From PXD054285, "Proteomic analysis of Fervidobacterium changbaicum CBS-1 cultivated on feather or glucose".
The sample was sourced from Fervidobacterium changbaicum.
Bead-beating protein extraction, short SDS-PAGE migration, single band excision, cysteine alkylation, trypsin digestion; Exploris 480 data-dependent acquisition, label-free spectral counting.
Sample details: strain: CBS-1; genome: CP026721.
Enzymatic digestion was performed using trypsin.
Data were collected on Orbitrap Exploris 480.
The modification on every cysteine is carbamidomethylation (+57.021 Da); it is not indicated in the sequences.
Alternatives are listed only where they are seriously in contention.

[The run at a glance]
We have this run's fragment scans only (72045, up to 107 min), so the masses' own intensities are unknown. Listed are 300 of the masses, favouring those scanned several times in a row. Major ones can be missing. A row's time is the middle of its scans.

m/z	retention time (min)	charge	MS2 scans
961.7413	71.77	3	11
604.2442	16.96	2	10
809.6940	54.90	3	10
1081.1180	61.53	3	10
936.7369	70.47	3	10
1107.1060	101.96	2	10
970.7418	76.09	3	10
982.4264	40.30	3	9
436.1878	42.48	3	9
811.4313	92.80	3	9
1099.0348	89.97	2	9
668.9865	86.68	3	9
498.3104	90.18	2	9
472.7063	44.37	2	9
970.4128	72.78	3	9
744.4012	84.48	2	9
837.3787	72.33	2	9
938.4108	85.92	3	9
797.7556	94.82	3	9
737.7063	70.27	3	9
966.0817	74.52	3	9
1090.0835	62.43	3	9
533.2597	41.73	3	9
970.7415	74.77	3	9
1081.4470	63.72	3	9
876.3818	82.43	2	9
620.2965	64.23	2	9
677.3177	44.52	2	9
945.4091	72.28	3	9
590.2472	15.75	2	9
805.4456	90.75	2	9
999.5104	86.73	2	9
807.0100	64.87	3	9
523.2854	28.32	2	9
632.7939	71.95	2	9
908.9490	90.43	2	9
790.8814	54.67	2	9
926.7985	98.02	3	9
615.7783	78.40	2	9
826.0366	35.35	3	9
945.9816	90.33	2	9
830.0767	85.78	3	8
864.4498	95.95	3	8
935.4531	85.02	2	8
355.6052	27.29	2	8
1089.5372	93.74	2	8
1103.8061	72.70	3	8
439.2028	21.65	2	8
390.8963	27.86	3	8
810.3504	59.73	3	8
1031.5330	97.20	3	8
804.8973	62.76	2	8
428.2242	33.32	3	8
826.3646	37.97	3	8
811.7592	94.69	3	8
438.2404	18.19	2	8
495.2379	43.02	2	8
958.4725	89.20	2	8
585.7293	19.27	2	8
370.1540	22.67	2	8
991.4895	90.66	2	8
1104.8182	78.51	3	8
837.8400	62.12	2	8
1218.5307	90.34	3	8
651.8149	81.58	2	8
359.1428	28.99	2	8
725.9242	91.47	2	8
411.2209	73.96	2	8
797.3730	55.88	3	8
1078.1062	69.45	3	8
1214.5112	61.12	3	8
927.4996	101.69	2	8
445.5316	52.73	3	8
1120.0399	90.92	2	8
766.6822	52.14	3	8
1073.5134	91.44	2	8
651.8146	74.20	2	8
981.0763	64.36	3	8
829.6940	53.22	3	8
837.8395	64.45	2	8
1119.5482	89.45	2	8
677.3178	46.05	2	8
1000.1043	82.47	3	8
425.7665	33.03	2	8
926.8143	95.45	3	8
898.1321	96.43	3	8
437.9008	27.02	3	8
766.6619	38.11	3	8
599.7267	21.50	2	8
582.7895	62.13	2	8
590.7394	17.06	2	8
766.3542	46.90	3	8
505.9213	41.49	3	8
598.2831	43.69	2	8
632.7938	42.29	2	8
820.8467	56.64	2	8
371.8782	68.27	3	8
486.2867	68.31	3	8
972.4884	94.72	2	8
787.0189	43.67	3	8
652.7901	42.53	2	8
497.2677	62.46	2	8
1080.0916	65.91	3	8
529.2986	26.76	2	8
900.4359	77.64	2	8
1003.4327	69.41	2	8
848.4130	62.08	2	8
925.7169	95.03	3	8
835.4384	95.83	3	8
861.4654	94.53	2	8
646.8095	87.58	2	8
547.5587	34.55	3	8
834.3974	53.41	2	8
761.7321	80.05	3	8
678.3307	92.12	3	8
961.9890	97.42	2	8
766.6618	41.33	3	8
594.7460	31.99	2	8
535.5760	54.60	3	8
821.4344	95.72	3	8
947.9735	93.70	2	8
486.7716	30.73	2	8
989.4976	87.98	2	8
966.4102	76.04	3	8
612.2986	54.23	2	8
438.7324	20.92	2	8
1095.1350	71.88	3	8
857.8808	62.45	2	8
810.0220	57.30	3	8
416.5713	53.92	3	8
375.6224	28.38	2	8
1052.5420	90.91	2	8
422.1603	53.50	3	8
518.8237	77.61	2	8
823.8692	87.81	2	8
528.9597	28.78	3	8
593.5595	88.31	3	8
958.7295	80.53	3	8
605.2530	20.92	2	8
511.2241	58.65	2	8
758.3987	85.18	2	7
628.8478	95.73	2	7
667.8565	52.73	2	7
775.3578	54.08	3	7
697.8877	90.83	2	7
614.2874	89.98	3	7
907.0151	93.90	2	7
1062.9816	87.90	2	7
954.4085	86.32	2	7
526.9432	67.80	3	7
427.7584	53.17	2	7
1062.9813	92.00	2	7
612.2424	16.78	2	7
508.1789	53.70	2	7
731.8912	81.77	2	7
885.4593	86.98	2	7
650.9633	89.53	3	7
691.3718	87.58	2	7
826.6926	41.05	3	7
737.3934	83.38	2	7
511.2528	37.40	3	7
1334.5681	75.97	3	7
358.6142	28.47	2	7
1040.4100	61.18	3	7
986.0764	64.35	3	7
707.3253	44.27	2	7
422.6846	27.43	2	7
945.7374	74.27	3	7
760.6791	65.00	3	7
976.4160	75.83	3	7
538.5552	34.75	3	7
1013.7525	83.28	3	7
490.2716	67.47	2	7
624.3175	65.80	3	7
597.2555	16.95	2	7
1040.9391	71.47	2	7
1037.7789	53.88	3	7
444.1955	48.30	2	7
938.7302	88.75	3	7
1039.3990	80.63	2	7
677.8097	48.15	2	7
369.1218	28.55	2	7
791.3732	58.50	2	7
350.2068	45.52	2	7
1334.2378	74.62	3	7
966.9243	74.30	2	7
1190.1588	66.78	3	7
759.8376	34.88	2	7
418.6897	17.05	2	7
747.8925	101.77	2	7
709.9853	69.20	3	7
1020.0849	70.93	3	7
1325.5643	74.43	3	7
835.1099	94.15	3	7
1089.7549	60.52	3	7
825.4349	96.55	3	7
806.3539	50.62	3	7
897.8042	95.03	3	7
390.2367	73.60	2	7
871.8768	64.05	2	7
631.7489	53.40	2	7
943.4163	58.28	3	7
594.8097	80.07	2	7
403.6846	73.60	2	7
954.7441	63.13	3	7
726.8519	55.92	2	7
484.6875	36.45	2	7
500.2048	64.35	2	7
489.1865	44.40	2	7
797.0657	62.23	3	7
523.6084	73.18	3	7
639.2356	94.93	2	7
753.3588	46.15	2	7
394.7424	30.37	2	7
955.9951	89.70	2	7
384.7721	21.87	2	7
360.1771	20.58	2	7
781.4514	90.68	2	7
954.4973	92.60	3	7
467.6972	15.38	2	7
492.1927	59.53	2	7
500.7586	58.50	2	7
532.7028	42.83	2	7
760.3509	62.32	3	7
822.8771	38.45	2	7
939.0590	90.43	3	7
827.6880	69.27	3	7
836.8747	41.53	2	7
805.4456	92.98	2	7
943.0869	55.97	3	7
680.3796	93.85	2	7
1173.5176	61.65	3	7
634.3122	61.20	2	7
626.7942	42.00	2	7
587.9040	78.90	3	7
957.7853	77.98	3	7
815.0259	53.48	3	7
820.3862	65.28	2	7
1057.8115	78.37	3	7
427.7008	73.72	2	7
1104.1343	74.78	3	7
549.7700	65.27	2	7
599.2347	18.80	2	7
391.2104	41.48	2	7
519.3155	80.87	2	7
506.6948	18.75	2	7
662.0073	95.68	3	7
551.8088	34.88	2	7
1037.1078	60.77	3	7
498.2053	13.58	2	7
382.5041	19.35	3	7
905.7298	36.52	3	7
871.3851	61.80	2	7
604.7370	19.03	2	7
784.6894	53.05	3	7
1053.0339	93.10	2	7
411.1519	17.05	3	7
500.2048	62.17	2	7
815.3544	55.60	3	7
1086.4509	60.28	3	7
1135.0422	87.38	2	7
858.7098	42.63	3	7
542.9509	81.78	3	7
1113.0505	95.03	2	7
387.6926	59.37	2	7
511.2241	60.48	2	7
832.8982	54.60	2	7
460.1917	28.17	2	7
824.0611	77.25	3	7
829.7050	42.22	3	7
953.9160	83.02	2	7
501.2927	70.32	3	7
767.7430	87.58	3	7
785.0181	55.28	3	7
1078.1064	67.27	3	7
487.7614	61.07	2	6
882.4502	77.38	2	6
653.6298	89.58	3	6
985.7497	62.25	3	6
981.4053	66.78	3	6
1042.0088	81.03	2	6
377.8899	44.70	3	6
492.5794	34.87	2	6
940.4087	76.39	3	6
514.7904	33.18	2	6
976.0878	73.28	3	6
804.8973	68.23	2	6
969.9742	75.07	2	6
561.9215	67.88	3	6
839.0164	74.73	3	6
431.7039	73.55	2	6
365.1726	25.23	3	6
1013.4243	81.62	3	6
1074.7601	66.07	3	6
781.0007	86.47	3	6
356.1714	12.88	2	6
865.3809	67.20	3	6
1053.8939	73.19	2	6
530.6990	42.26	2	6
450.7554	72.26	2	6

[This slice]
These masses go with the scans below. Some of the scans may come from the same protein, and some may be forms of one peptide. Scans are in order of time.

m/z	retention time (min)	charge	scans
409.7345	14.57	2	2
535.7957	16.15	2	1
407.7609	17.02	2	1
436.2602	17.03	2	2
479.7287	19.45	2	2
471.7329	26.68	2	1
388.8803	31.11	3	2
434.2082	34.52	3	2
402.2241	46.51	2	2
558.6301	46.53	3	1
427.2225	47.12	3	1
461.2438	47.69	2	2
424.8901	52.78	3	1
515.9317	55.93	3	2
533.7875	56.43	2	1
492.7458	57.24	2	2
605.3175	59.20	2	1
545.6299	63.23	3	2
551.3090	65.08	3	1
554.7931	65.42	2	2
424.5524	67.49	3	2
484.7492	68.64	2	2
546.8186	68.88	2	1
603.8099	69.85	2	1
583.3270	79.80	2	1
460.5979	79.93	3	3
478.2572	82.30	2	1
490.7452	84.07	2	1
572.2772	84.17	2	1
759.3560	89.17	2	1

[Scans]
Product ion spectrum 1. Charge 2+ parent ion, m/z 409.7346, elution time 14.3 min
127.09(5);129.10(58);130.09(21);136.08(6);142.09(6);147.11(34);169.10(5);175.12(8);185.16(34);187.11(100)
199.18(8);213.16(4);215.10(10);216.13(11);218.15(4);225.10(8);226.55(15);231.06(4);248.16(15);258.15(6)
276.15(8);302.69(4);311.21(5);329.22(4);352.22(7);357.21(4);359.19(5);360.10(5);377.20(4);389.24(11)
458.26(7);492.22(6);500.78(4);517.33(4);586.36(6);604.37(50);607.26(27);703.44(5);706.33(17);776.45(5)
Assigned peaks: 129.10 y1-18, 130.09 y1-17, 147.11 y1, 187.11 a2, 215.10 b2, 216.13 internal SK, 258.15 y2-18, 276.15 y2, 302.69 y5(2+), 311.21 internal SKL-18, 329.22 internal SKL, 352.22 y6(2+), 389.24 y3, 458.26 internal SKLE, 517.33 y4, 586.36 y5-18, 604.37 y5, 703.44 y6
First choice: DVSKLEK (0.99)
Source protein: Asparagine--tRNA ligase (asnS, A0ABX5QS12)

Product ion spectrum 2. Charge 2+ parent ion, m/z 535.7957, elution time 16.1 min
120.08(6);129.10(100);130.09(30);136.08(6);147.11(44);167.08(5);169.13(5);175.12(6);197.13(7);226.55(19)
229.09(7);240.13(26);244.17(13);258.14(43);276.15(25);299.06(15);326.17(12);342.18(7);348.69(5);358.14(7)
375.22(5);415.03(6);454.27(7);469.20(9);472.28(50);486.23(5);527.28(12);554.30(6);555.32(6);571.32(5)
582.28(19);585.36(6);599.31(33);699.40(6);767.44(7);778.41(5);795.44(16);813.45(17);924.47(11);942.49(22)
Assigned peaks: 129.10 y1-18, 130.09 y1-17, 147.11 y1, 169.13 internal PV-28, 197.13 internal PV, 229.09 internal NN, 240.13 b2-18, 258.14 b2, 276.15 y2, 326.17 internal PVE, 342.18 internal NNL, 348.69 b6(2+), 358.14 internal ENN, 375.22 y3, 454.27 y4-18, 469.20 b4-17, 472.28 y4, 486.23 b4, 527.28 prec-17(2+), 571.32 a5, 582.28 b5-17, 585.36 y5, 599.31 b5, 699.40 y6, 767.44 a7, 778.41 b7-17, 795.44 b7, 813.45 y7, 924.47 b8, 942.49 y8
First choice: KENNLPVEK (0.99)
Source protein: Asparagine--tRNA ligase (asnS, A0ABX5QS12)

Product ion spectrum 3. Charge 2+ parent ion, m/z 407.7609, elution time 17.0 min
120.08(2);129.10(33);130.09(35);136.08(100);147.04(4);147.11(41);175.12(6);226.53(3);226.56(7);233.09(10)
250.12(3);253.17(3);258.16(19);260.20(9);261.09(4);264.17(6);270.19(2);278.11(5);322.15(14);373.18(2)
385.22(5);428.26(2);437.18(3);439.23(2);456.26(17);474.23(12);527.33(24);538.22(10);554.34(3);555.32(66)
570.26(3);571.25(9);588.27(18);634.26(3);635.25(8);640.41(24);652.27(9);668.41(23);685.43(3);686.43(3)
Assigned peaks: 129.10 y1-18, 130.09 y1-17, 147.11 y1, 253.17 b2-17, 260.20 y2, 270.19 b2, 385.22 b3, 428.26 a4, 439.23 b4-17, 456.26 b4, 527.33 a5, 555.32 b5, 640.41 a6, 668.41 b6
First choice: IRDAVIK (0.99)
Source protein: Asparagine--tRNA ligase (asnS, A0ABX5QS12)

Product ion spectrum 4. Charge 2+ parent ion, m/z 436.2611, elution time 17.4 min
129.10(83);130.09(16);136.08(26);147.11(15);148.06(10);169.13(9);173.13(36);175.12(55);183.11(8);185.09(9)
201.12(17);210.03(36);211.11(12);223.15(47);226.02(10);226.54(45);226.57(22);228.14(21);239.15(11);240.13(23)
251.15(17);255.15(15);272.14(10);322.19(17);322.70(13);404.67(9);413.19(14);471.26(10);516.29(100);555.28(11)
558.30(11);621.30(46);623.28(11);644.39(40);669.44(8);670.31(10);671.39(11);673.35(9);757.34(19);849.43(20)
Assigned peaks: no assignments
First choice: no peptide assigned

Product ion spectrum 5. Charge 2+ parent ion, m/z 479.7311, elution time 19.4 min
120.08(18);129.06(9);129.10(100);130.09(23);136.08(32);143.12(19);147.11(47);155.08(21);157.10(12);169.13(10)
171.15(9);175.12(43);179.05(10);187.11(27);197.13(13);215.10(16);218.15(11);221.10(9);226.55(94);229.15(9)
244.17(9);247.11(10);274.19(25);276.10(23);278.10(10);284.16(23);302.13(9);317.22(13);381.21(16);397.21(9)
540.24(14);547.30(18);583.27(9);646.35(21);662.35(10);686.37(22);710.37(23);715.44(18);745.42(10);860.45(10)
Assigned peaks: 129.10 y1-18, 130.09 y1-17, 136.08 Imm-Y, 147.11 y1, 221.10 a2, 229.15 y2-17, 302.13 internal TEA, 317.22 y3, 397.21 y7-18(2+), 547.30 y5, 710.37 y6
First choice: M[Oxidation]TYTEAVK (0.99)
Source protein: Asparagine--tRNA ligase (asnS, A0ABX5QS12)

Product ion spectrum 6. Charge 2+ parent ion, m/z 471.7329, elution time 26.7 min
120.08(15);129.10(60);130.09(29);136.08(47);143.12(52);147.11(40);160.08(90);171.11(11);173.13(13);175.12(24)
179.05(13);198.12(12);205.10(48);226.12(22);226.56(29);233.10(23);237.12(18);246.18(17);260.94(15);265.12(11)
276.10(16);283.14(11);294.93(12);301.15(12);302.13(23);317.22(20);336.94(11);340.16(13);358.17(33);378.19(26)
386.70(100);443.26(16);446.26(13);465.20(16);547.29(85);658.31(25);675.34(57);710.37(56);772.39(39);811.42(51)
Relative to scan 5, this peptide measures about 16.00 Da lighter. Recurring here: that scan's y1, y3 and y6.
Assigned peaks: 129.10 y1-18, 130.09 y1-17, 136.08 Imm-Y, 147.11 y1, 205.10 a2, 233.10 b2, 246.18 y2, 302.13 internal TEA, 317.22 y3, 446.26 y4, 465.20 internal YTEA, 710.37 y6, 811.42 y7
First choice: MTYTEAVK (0.99)
Source protein: Asparagine--tRNA ligase (asnS, A0ABX5QS12)

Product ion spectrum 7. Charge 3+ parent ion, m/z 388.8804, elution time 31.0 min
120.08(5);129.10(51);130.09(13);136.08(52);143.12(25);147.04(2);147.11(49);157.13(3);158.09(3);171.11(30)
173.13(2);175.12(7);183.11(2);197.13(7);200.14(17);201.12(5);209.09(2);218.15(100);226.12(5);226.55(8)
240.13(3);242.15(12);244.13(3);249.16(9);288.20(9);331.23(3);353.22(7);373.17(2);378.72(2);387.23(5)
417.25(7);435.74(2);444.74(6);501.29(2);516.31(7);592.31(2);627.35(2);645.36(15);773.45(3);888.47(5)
Assigned peaks: 136.08 Imm-Y, 158.09 y1-17, 175.12 y1, 249.16 a2, 288.20 y2, 373.17 internal DKE, 378.72 y6-17(2+), 387.23 y6(2+), 417.25 y3, 435.74 y7-18(2+), 444.74 y7(2+), 501.29 y8(2+), 516.31 y4, 627.35 y5-18, 645.36 y5, 773.45 y6, 888.47 y7
First choice: YIDKEVELR (0.99)
Source protein: Asparagine--tRNA ligase (asnS, A0ABX5QS12)

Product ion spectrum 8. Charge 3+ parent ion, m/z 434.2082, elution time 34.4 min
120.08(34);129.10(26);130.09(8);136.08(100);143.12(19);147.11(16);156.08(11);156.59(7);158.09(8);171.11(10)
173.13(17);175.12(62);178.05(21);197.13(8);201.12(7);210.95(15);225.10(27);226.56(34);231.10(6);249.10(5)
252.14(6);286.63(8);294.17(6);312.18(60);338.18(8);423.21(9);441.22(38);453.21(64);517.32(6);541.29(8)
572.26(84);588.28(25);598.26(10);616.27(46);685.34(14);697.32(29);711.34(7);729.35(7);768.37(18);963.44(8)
Assigned peaks: 136.08 Imm-Y, 156.59 y2(2+), 158.09 y1-17, 173.13 internal SI-28, 175.12 y1, 201.12 internal SI, 225.10 b2, 286.63 y4(2+), 294.17 y2-18, 312.18 y2, 338.18 b3, 423.21 y3-18, 441.22 y3, 453.21 b4, 572.26 y4, 588.28 a5, 598.26 b5-18, 616.27 b5, 685.34 y5, 711.34 b6-18, 963.44 y7
First choice: HSIDYLMEHR (0.99)
Source protein: Asparagine--tRNA ligase (asnS, A0ABX5QS12)

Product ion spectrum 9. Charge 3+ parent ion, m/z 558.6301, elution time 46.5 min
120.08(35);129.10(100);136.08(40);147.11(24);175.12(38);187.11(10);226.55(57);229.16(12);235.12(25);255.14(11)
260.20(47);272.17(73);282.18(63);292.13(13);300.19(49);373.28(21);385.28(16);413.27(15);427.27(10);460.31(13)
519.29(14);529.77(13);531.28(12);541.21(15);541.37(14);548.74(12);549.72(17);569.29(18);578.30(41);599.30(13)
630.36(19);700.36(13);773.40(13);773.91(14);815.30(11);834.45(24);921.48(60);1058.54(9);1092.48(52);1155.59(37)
Assigned peaks: 120.08 Imm-F, 175.12 y1, 292.13 internal FGS, 519.29 b5, 529.77 y10(2+), 569.29 y11-18(2+), 578.30 y11(2+), 599.30 b12-17(2+), 630.36 y6, 773.40 y15(2+), 834.45 y8, 921.48 y9, 1058.54 y10, 1155.59 y11
First choice: KFGSVPHSGFGLGVER (0.90)
Source protein: Asparagine--tRNA ligase (asnS, A0ABX5QS12)

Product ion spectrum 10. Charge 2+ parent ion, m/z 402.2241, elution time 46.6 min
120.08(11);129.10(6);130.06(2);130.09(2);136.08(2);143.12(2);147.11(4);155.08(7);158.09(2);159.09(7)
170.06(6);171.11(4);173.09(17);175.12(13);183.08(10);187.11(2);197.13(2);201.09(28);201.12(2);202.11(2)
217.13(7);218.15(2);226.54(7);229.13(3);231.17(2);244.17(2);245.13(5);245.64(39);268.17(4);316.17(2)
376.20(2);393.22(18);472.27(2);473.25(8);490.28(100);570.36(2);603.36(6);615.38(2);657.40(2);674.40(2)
Assigned peaks: 120.08 Imm-F, 158.09 y1-17, 173.09 a2, 175.12 y1, 183.08 b2-18, 201.09 b2, 217.13 internal PF-28, 229.13 y2-17, 245.13 internal PF, 245.64 y4(2+), 316.17 internal PFA, 376.20 y3-17, 393.22 y3, 472.27 y4-18, 473.25 y4-17, 490.28 y4, 603.36 y5, 674.40 y6
First choice: EAIPFAR (0.99)
Source protein: Asparagine--tRNA ligase (asnS, A0ABX5QS12)

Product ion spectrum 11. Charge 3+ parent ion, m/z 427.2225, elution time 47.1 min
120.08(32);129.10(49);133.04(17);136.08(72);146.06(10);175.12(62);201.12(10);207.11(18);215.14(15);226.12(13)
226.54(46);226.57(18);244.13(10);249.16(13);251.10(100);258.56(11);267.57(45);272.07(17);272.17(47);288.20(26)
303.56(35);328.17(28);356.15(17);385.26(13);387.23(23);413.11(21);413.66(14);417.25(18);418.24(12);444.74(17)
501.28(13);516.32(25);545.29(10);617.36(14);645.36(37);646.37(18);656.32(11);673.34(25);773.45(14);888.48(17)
Relative to scan 7, this peptide measures about 115.03 Da heavier. The peaks in common include scan 7's y3, y4, y5, y6, y6(2+), y7, y7(2+) and y8(2+).
Assigned peaks: 136.08 Imm-Y, 175.12 y1, 244.13 internal DK, 251.10 a2, 288.20 y2, 387.23 y6(2+), 417.25 y3, 444.74 y7(2+), 501.28 y8(2+), 516.32 y4, 645.36 y5, 773.45 y6, 888.48 y7
First choice: DYIDKEVELR (0.99)
Source protein: Asparagine--tRNA ligase (asnS, A0ABX5QS12)

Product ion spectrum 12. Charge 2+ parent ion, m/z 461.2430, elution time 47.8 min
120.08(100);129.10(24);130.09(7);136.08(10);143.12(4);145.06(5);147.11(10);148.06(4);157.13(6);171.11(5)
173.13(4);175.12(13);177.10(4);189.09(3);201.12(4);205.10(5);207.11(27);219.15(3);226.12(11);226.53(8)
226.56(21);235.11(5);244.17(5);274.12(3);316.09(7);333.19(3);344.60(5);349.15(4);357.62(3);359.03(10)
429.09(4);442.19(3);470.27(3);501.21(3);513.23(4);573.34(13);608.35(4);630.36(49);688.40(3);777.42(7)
Assigned peaks: 120.08 Imm-F, 143.12 internal GL-28, 145.06 b2, 171.11 internal GL, 175.12 y1, 177.10 internal GF-28, 205.10 internal GF, 274.12 b3-18, 349.15 b4, 573.34 y5, 630.36 y6, 777.42 y7
First choice: SGFGLGVER (0.98)
Source protein: Asparagine--tRNA ligase (asnS, A0ABX5QS12)

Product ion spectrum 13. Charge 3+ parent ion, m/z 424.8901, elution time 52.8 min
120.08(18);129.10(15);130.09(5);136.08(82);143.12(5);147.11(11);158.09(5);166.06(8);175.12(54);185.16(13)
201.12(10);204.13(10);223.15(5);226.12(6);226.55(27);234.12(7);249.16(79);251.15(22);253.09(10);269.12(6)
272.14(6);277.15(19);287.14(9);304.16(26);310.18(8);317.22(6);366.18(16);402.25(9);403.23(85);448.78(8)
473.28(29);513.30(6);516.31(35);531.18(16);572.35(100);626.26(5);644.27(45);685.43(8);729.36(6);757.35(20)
Assigned peaks: 136.08 Imm-Y, 158.09 y1-17, 175.12 y1, 223.15 a2, 251.15 b2, 253.09 internal HD, 287.14 y2-17, 304.16 y2, 366.18 b3, 403.23 y3, 516.31 y4, 531.18 internal HDYD, 626.26 b5-18, 644.27 b5, 757.35 b6
First choice: IHDYDLLVER (0.99)
Source protein: Asparagine--tRNA ligase (asnS, A0ABX5QS12)

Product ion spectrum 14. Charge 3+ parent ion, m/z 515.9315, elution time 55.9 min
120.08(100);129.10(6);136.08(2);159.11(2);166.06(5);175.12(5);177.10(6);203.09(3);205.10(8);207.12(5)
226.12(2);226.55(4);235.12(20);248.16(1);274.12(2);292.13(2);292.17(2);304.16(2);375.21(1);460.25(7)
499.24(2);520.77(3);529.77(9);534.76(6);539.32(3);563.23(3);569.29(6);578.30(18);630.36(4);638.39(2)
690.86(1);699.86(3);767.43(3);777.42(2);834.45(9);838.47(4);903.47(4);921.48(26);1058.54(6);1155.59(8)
Against scan 9, the neutral mass is about 128.10 Da lighter. Shared peaks include that scan's y1, y6, y8, y9, y10, y10(2+), y11 and y11(2+).
Assigned peaks: 120.08 Imm-F, 175.12 y1, 177.10 a2, 205.10 b2, 207.12 internal PH-28, 235.12 internal PH, 274.12 b3-18, 292.13 b3, 304.16 y2, 460.25 y4, 520.77 y10-18(2+), 529.77 y10(2+), 534.76 b11-18(2+), 569.29 y11-18(2+), 578.30 y11(2+), 630.36 y6, 690.86 y14-18(2+), 699.86 y14(2+), 777.42 y7, 834.45 y8, 903.47 y9-18, 921.48 y9, 1058.54 y10, 1155.59 y11
First choice: FGSVPHSGFGLGVER (0.99)
Source protein: Asparagine--tRNA ligase (asnS, A0ABX5QS12)
Likely interfering peptide: M[Oxidation]MVNAFAEVYKTK/3 at m/z 516.59, with 248.16 y2, 539.32 y4, 563.23 b5, 638.39 y5, 767.43 y6, 838.47 y7

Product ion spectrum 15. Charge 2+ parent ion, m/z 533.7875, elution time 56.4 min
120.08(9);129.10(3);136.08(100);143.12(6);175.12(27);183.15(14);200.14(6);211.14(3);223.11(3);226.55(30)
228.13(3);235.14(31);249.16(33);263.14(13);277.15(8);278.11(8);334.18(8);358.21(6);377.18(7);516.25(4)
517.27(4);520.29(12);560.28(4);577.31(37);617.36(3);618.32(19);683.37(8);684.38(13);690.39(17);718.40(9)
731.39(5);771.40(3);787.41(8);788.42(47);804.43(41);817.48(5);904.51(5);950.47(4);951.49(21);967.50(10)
Assigned peaks: 120.08 Imm-F, 136.08 Imm-Y, 175.12 y1, 200.14 internal NL-28, 228.13 internal NL, 235.14 a2, 263.14 b2, 278.11 internal YN, 377.18 b3, 520.29 y4, 560.28 y5-17, 577.31 y5, 690.39 y6, 787.41 y7-17, 804.43 y7, 950.47 y8-17, 967.50 y8
First choice: VYNLGPTFR (0.99)
Source protein: Asparagine--tRNA ligase (asnS, A0ABX5QS12)
Likely interfering peptide: IYGITNLDR/2 at m/z 532.79, with 277.15 b2, 334.18 b3, 517.27 y4, 618.32 y5, 788.42 y7, 951.49 y8

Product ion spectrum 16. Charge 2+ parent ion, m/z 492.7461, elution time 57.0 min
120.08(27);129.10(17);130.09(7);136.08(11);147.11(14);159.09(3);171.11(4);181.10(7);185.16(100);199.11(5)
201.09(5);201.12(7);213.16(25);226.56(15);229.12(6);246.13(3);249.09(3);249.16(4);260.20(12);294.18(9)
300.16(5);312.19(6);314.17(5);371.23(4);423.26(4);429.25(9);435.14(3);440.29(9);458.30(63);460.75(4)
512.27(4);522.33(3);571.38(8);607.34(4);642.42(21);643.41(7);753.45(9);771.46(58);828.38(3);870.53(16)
Assigned peaks: 129.10 y1-18, 130.09 y1-17, 136.08 Imm-Y, 147.11 y1, 159.09 Imm-W, 249.09 a2, 260.20 y2, 423.26 y3, 460.75 prec-64(2+), 522.33 y4
First choice: M[Oxidation]EWVYIK (0.90)
Source protein: Asparagine--tRNA ligase (asnS, A0ABX5QS12)

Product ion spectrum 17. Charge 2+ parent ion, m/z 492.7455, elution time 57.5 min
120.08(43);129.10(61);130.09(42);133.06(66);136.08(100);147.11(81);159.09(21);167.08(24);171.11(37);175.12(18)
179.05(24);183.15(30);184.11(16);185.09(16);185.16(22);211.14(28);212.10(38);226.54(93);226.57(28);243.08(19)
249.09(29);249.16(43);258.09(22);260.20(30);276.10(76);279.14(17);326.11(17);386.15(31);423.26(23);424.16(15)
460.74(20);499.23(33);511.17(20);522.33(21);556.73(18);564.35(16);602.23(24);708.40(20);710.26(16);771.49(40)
The same precursor as scan 16. Shared peaks include that scan's y1, y2, y3 and y4.
Assigned peaks: 129.10 y1-18, 130.09 y1-17, 136.08 Imm-Y, 147.11 y1, 159.09 Imm-W, 249.09 a2, 260.20 y2, 423.26 y3, 460.74 prec-64(2+), 522.33 y4, 708.40 y5
First choice: M[Oxidation]EWVYIK (0.99)
Source protein: Asparagine--tRNA ligase (asnS, A0ABX5QS12)

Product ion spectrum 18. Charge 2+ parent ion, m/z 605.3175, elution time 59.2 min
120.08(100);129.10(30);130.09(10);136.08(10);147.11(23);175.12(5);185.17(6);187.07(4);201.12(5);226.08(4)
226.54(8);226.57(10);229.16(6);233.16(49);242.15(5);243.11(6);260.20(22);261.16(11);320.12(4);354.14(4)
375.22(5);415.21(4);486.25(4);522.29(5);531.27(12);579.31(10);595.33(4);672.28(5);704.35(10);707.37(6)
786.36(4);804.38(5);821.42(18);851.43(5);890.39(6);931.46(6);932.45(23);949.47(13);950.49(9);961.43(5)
Assigned peaks: 120.08 Imm-F, 129.10 y1-18, 130.09 y1-17, 147.11 y1, 233.16 a2, 242.15 internal LQ, 243.11 internal QN, 260.20 y2, 261.16 b2, 320.12 internal GFD, 375.22 y3, 522.29 y4, 579.31 y5, 707.37 y6, 804.38 y7-17, 821.42 y7, 931.46 y8-18, 932.45 y8-17, 949.47 y8
First choice: FLQNQGFDIK (0.99)
Source protein: Asparagine--tRNA ligase (asnS, A0ABX5QS12)
Likely interfering peptide: KFLEDAFAGESMAHMK/3 at m/z 604.62, with 415.21 y3, 486.25 y4, 851.43 b7, 890.39 y8

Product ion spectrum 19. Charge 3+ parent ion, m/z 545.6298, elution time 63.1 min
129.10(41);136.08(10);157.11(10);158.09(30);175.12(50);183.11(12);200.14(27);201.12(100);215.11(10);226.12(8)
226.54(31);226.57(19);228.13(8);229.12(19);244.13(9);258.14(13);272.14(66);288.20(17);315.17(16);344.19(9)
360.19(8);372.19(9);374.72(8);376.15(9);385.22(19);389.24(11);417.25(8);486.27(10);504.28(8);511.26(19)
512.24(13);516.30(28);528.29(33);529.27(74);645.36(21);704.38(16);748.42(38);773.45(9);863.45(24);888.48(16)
Compared with scan 11, the neutral mass is about 355.22 Da heavier. Recurring here: scan 11's y1, y2, y3, y5, y6 and y7.
Assigned peaks: 136.08 Imm-Y, 157.11 y1-18, 158.09 y1-17, 175.12 y1, 200.14 a2, 228.13 b2, 288.20 y2, 417.25 y3, 645.36 y5, 704.38 y11(2+), 773.45 y6, 888.48 y7
First choice: NLKDYIDKEVELR (0.99)
Source protein: Asparagine--tRNA ligase (asnS, A0ABX5QS12)

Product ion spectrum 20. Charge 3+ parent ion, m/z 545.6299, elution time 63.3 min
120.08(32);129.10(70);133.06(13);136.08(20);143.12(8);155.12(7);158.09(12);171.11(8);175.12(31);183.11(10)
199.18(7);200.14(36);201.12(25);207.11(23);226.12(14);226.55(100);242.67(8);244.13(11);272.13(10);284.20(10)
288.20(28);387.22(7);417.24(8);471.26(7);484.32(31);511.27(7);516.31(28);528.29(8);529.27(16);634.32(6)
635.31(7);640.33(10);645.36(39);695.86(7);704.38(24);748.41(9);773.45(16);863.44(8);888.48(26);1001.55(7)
The same precursor as scan 19 and at about the same time. Shared peaks include scan 19's y1, y2, y3, y5, y6, y7 and y11(2+).
Assigned peaks: 136.08 Imm-Y, 158.09 y1-17, 175.12 y1, 200.14 a2, 244.13 internal KD, 288.20 y2, 387.22 y6(2+), 417.24 y3, 471.26 b4, 516.31 y4, 634.32 b5, 640.33 y10(2+), 645.36 y5, 695.86 y11-17(2+), 704.38 y11(2+), 773.45 y6, 888.48 y7, 1001.55 y8
First choice: NLKDYIDKEVELR (0.99)
Source protein: Asparagine--tRNA ligase (asnS, A0ABX5QS12)

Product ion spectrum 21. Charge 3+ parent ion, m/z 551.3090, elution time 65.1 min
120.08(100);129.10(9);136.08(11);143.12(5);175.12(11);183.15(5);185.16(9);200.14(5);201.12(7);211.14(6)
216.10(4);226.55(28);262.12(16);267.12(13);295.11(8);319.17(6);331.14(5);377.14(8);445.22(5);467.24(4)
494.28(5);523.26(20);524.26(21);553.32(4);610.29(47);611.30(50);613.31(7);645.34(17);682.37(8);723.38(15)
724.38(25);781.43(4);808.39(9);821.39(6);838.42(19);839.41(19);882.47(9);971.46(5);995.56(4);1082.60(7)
Assigned peaks: 143.12 a2, 175.12 y1, 553.32 y4, 682.37 y5, 781.43 y6, 882.47 y7, 995.56 y8, 1082.60 y9
First choice: LGINTASLTVELHQR (0.90)
Source protein: YjgP/YjgQ family permease (CBS1_00780, A0ABX5QPW2)

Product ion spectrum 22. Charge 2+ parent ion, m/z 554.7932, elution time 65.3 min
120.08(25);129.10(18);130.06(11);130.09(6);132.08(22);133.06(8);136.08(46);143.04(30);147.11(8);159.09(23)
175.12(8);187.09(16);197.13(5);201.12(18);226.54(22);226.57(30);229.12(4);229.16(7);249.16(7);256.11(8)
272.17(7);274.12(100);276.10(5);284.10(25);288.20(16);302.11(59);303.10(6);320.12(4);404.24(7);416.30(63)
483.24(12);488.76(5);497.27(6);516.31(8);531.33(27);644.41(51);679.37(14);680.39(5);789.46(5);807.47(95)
Assigned peaks: 129.10 y1-18, 130.09 y1-17, 136.08 Imm-Y, 147.11 y1, 159.09 Imm-W, 201.12 internal LD-28, 229.12 internal LD, 274.12 a2, 284.10 b2-18, 302.11 b2, 404.24 y6(2+), 416.30 y3, 488.76 y7-17(2+), 497.27 y7(2+), 531.33 y4, 644.41 y5, 789.46 y6-18, 807.47 y6
First choice: DWYLDLRK (0.99)
Source protein: Asparagine--tRNA ligase (asnS, A0ABX5QS12)

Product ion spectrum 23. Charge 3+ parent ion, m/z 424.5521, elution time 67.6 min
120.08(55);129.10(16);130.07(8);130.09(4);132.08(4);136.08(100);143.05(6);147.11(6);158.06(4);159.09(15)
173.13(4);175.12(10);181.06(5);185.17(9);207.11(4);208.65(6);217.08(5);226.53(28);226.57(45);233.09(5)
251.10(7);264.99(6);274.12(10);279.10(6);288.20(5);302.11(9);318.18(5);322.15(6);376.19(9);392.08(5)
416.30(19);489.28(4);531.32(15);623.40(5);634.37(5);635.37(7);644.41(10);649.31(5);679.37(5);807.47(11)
Against scan 22, this peptide measures about 163.06 Da heavier. Recurring here: scan 22's y1, y3, y4, y5 and y6.
Assigned peaks: 129.10 y1-18, 130.09 y1-17, 136.08 Imm-Y, 147.11 y1, 159.09 Imm-W, 208.65 y3(2+), 251.10 a2, 274.12 internal DW-28, 279.10 b2, 302.11 internal DW, 416.30 y3, 531.32 y4, 644.41 y5, 807.47 y6
First choice: YDWYLDLRK (0.99)
Source protein: Asparagine--tRNA ligase (asnS, A0ABX5QS12)

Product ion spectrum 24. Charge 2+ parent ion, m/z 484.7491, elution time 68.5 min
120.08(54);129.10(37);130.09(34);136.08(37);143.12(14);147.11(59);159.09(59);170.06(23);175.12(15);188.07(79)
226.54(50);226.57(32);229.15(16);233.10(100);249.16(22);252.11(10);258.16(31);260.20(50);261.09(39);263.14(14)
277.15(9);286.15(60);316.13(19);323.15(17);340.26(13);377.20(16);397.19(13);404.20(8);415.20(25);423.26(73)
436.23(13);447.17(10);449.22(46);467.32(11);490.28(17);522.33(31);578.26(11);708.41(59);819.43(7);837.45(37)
Against scan 17, the neutral mass is about 15.99 Da lighter. Shared peaks include that scan's y1, y2, y3, y4 and y5.
Assigned peaks: 129.10 y1-18, 130.09 y1-17, 136.08 Imm-Y, 147.11 y1, 159.09 Imm-W, 233.10 a2, 249.16 internal YI-28, 258.16 internal WV-28, 260.20 y2, 261.09 b2, 263.14 internal VY, 277.15 internal YI, 286.15 internal WV, 316.13 internal EW, 397.19 internal EWV-18, 415.20 internal EWV, 423.26 y3, 447.17 b3, 449.22 internal WVY, 522.33 y4, 578.26 internal EWVY, 708.41 y5, 819.43 y6-18, 837.45 y6
First choice: MEWVYIK (0.99)
Source protein: Asparagine--tRNA ligase (asnS, A0ABX5QS12)

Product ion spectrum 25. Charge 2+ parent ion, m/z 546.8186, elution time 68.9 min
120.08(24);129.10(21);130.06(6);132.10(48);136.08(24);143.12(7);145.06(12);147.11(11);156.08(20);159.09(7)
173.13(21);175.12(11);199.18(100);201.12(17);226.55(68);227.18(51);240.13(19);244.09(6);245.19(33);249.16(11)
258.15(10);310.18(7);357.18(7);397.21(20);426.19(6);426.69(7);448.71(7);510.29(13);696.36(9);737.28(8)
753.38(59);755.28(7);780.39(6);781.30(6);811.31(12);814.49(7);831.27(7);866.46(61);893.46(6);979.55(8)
Assigned peaks: 129.10 y1-18, 136.08 Imm-Y, 147.11 y1, 173.13 internal LS-28, 199.18 a2, 201.12 internal LS, 227.18 b2, 244.09 internal GAD, 310.18 y2, 357.18 internal IGAD, 397.21 y3, 510.29 y4, 753.38 y7, 866.46 y8, 979.55 y9
First choice: LLIGADLSYK (0.99)
Source protein: YjgP/YjgQ family permease (CBS1_00780, A0ABX5QPW2)

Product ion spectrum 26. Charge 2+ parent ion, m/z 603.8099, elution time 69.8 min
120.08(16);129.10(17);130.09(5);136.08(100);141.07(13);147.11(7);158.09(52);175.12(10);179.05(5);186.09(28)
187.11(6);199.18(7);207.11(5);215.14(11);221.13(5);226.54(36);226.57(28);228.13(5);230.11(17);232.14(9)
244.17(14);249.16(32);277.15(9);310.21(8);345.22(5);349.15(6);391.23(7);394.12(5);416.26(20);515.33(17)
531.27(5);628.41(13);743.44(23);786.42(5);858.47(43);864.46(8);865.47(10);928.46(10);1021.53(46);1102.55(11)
Assigned peaks: 136.08 Imm-Y, 158.09 a2, 175.12 y1, 186.09 b2, 232.14 y2, 345.22 y3, 349.15 b3, 394.12 internal YDD, 416.26 y4, 515.33 y5, 628.41 y6, 743.44 y7, 858.47 y8, 1021.53 y9
First choice: NAYDDLVAIGR (0.99)
Source protein: Asparagine--tRNA ligase (asnS, A0ABX5QS12)

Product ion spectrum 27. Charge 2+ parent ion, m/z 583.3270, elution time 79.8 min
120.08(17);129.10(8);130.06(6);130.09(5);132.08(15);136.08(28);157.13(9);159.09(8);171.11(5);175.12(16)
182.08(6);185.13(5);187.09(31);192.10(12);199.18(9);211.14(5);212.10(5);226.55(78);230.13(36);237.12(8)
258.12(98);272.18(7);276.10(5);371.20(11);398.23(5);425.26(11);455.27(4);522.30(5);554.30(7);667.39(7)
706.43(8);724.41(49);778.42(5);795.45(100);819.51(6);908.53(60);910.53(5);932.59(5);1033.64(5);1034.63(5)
Assigned peaks: 157.13 internal IA-28, 159.09 Imm-W, 171.11 internal GL, 175.12 y1, 185.13 internal IA, 230.13 a2, 258.12 b2, 371.20 b3, 398.23 y7(2+), 425.26 y3, 554.30 y4, 667.39 y5, 724.41 y6, 778.42 y7-17, 795.45 y7, 908.53 y8
First choice: AWIAGLEHIR (0.99)
Source protein: Asparagine--tRNA ligase (asnS, A0ABX5QS12)

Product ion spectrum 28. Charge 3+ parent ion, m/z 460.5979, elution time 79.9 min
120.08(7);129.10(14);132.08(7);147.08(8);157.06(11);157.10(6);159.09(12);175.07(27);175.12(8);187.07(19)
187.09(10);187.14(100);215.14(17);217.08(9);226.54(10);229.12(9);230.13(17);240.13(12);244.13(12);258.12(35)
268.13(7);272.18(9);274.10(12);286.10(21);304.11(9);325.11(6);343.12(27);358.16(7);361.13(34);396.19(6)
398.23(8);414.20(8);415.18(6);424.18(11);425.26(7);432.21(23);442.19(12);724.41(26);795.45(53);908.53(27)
Against scan 27, the neutral mass is about 214.13 Da heavier. Shared peaks include scan 27's y1, y3, y6, y7, y7(2+) and y8.
Assigned peaks: 159.09 Imm-W, 175.12 y1, 187.14 a2, 215.14 b2, 398.23 y7(2+), 425.26 y3, 724.41 y6, 795.45 y7, 908.53 y8
First choice: TIAWIAGLEHIR (0.99)
Source protein: Asparagine--tRNA ligase (asnS, A0ABX5QS12)

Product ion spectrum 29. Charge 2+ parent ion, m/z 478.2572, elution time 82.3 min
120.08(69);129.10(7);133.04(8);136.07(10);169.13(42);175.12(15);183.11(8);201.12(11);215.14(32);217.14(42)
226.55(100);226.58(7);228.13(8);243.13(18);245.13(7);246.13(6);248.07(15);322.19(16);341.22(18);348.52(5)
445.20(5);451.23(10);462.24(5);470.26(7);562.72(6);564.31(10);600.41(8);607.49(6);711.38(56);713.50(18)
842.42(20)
Assigned peaks: 120.08 Imm-F, 175.12 y1, 215.14 internal IE-28, 217.14 a2, 243.13 internal IE, 245.13 b2, 322.19 y2, 451.23 y3, 564.31 y4, 711.38 y5, 842.42 y6
First choice: IMFIEFR (0.99)
Source protein: Asparagine--tRNA ligase (asnS, A0ABX5QS12)

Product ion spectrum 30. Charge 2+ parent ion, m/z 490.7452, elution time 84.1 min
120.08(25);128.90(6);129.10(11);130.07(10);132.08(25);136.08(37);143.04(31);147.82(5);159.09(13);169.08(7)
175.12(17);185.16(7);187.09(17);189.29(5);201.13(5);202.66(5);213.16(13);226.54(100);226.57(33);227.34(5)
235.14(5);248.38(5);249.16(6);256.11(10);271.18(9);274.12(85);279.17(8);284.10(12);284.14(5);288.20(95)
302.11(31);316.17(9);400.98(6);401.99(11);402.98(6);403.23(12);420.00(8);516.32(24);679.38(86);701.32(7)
Against scan 22, the neutral mass is about 128.10 Da lighter. Shared peaks include that scan's b2. Shifted by that mass: that scan's y3 to 288.20 (y2 here), y4 to 403.23 (y3 here), y5 to 516.32 (y4 here), y6 to 679.38 (y5 here).
Assigned peaks: 136.08 Imm-Y, 159.09 Imm-W, 175.12 y1, 271.18 y2-17, 274.12 a2, 284.10 b2-18, 288.20 y2, 302.11 b2, 403.23 y3, 516.32 y4, 679.38 y5
First choice: DWYLDLR (0.99)
Source protein: Asparagine--tRNA ligase (asnS, A0ABX5QS12)

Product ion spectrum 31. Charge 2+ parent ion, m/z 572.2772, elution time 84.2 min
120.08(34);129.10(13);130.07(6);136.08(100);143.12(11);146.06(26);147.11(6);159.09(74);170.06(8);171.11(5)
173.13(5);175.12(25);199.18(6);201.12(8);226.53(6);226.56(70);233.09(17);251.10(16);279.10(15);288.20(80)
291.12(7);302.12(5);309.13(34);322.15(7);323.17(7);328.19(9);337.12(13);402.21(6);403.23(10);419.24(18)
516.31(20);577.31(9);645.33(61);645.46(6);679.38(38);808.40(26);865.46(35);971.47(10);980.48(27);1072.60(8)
Compared with scan 23, the neutral mass is about 128.09 Da lighter. Shared peaks include that scan's b2. Moved by the same mass: that scan's y3 to 288.20 (y2 here), y4 to 403.23 (y3 here), y5 to 516.31 (y4 here), y6 to 679.38 (y5 here).
Assigned peaks: 136.08 Imm-Y, 159.09 Imm-W, 175.12 y1, 251.10 a2, 279.10 b2, 288.20 y2, 302.12 internal DW, 403.23 y3, 516.31 y4, 679.38 y5, 865.46 y6, 980.48 y7
First choice: YDWYLDLR (0.99)
Source protein: Asparagine--tRNA ligase (asnS, A0ABX5QS12)

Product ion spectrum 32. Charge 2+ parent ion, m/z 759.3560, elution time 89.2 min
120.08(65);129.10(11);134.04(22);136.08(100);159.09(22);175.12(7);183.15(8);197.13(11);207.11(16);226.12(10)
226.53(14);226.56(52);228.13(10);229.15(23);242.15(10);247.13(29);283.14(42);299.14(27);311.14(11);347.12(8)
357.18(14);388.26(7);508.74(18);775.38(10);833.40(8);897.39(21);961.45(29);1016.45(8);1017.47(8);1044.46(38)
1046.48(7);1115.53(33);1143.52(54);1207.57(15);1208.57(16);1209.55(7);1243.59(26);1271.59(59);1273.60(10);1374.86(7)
Assigned peaks: 120.08 Imm-F, 134.04 y1, 136.08 Imm-Y, 159.09 Imm-W, 228.13 internal VQ, 242.15 internal QI, 247.13 y2, 283.14 a2, 311.14 b2, 357.18 y3-18, 897.39 b6, 1044.46 b7, 1115.53 a8, 1143.52 b8, 1207.57 y9, 1208.57 y9 M+1, 1243.59 a9, 1271.59 b9
First choice: FYWERDFVQID (0.99)
Source protein: Asparagine--tRNA ligase (asnS, A0ABX5QS12)

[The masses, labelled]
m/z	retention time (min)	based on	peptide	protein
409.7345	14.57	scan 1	DVSKLEK	asnS
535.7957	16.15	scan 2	KENNLPVEK	asnS
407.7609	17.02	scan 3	IRDAVIK	asnS
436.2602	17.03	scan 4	unknown	-
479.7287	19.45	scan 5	M[Oxidation]TYTEAVK	asnS
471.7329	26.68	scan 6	MTYTEAVK	asnS
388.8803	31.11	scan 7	YIDKEVELR	asnS
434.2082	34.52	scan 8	HSIDYLMEHR	asnS
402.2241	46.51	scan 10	EAIPFAR	asnS
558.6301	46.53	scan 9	KFGSVPHSGFGLGVER	asnS
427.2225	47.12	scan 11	DYIDKEVELR	asnS
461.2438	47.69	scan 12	SGFGLGVER	asnS
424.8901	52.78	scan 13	IHDYDLLVER	asnS
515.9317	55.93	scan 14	FGSVPHSGFGLGVER	asnS
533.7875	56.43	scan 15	VYNLGPTFR	asnS
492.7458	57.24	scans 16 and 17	M[Oxidation]EWVYIK	asnS
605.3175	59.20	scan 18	FLQNQGFDIK	asnS
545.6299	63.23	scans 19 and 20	NLKDYIDKEVELR	asnS
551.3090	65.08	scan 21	LGINTASLTVELHQR	YjgP/YjgQ family permease (A0ABX5QPW2)
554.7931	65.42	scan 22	DWYLDLRK	asnS
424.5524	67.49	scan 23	YDWYLDLRK	asnS
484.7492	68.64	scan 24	MEWVYIK	asnS
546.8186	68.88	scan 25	LLIGADLSYK	YjgP/YjgQ family permease (A0ABX5QPW2)
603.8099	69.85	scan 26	NAYDDLVAIGR	asnS
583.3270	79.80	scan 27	AWIAGLEHIR	asnS
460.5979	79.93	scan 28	TIAWIAGLEHIR	asnS
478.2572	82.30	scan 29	IMFIEFR	asnS
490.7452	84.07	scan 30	DWYLDLR	asnS
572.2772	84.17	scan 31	YDWYLDLR	asnS
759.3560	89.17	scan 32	FYWERDFVQID	asnS

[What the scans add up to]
- Scans 1, 2, 3, 5, 6, 7, 8, 9, 10, 11, 12, 13, 14, 15, 16, 17, 18, 19, 20, 22, 23, 24, 26, 27, 28, 29, 30, 31 and 32: 25 peptides of Asparagine--tRNA ligase (asnS, A0ABX5QS12). These scans cover residues 1-20, 32-38, 110-119, 134-140, 145-155, 201-209, 255-272, 280-297, 363-372 and 374-425 of its 432 residues.
- Scans 21 and 25: 2 peptides of YjgP/YjgQ family permease (CBS1_00780, A0ABX5QPW2). These scans cover residues 261-275 and 1065-1074 of its 1114 residues.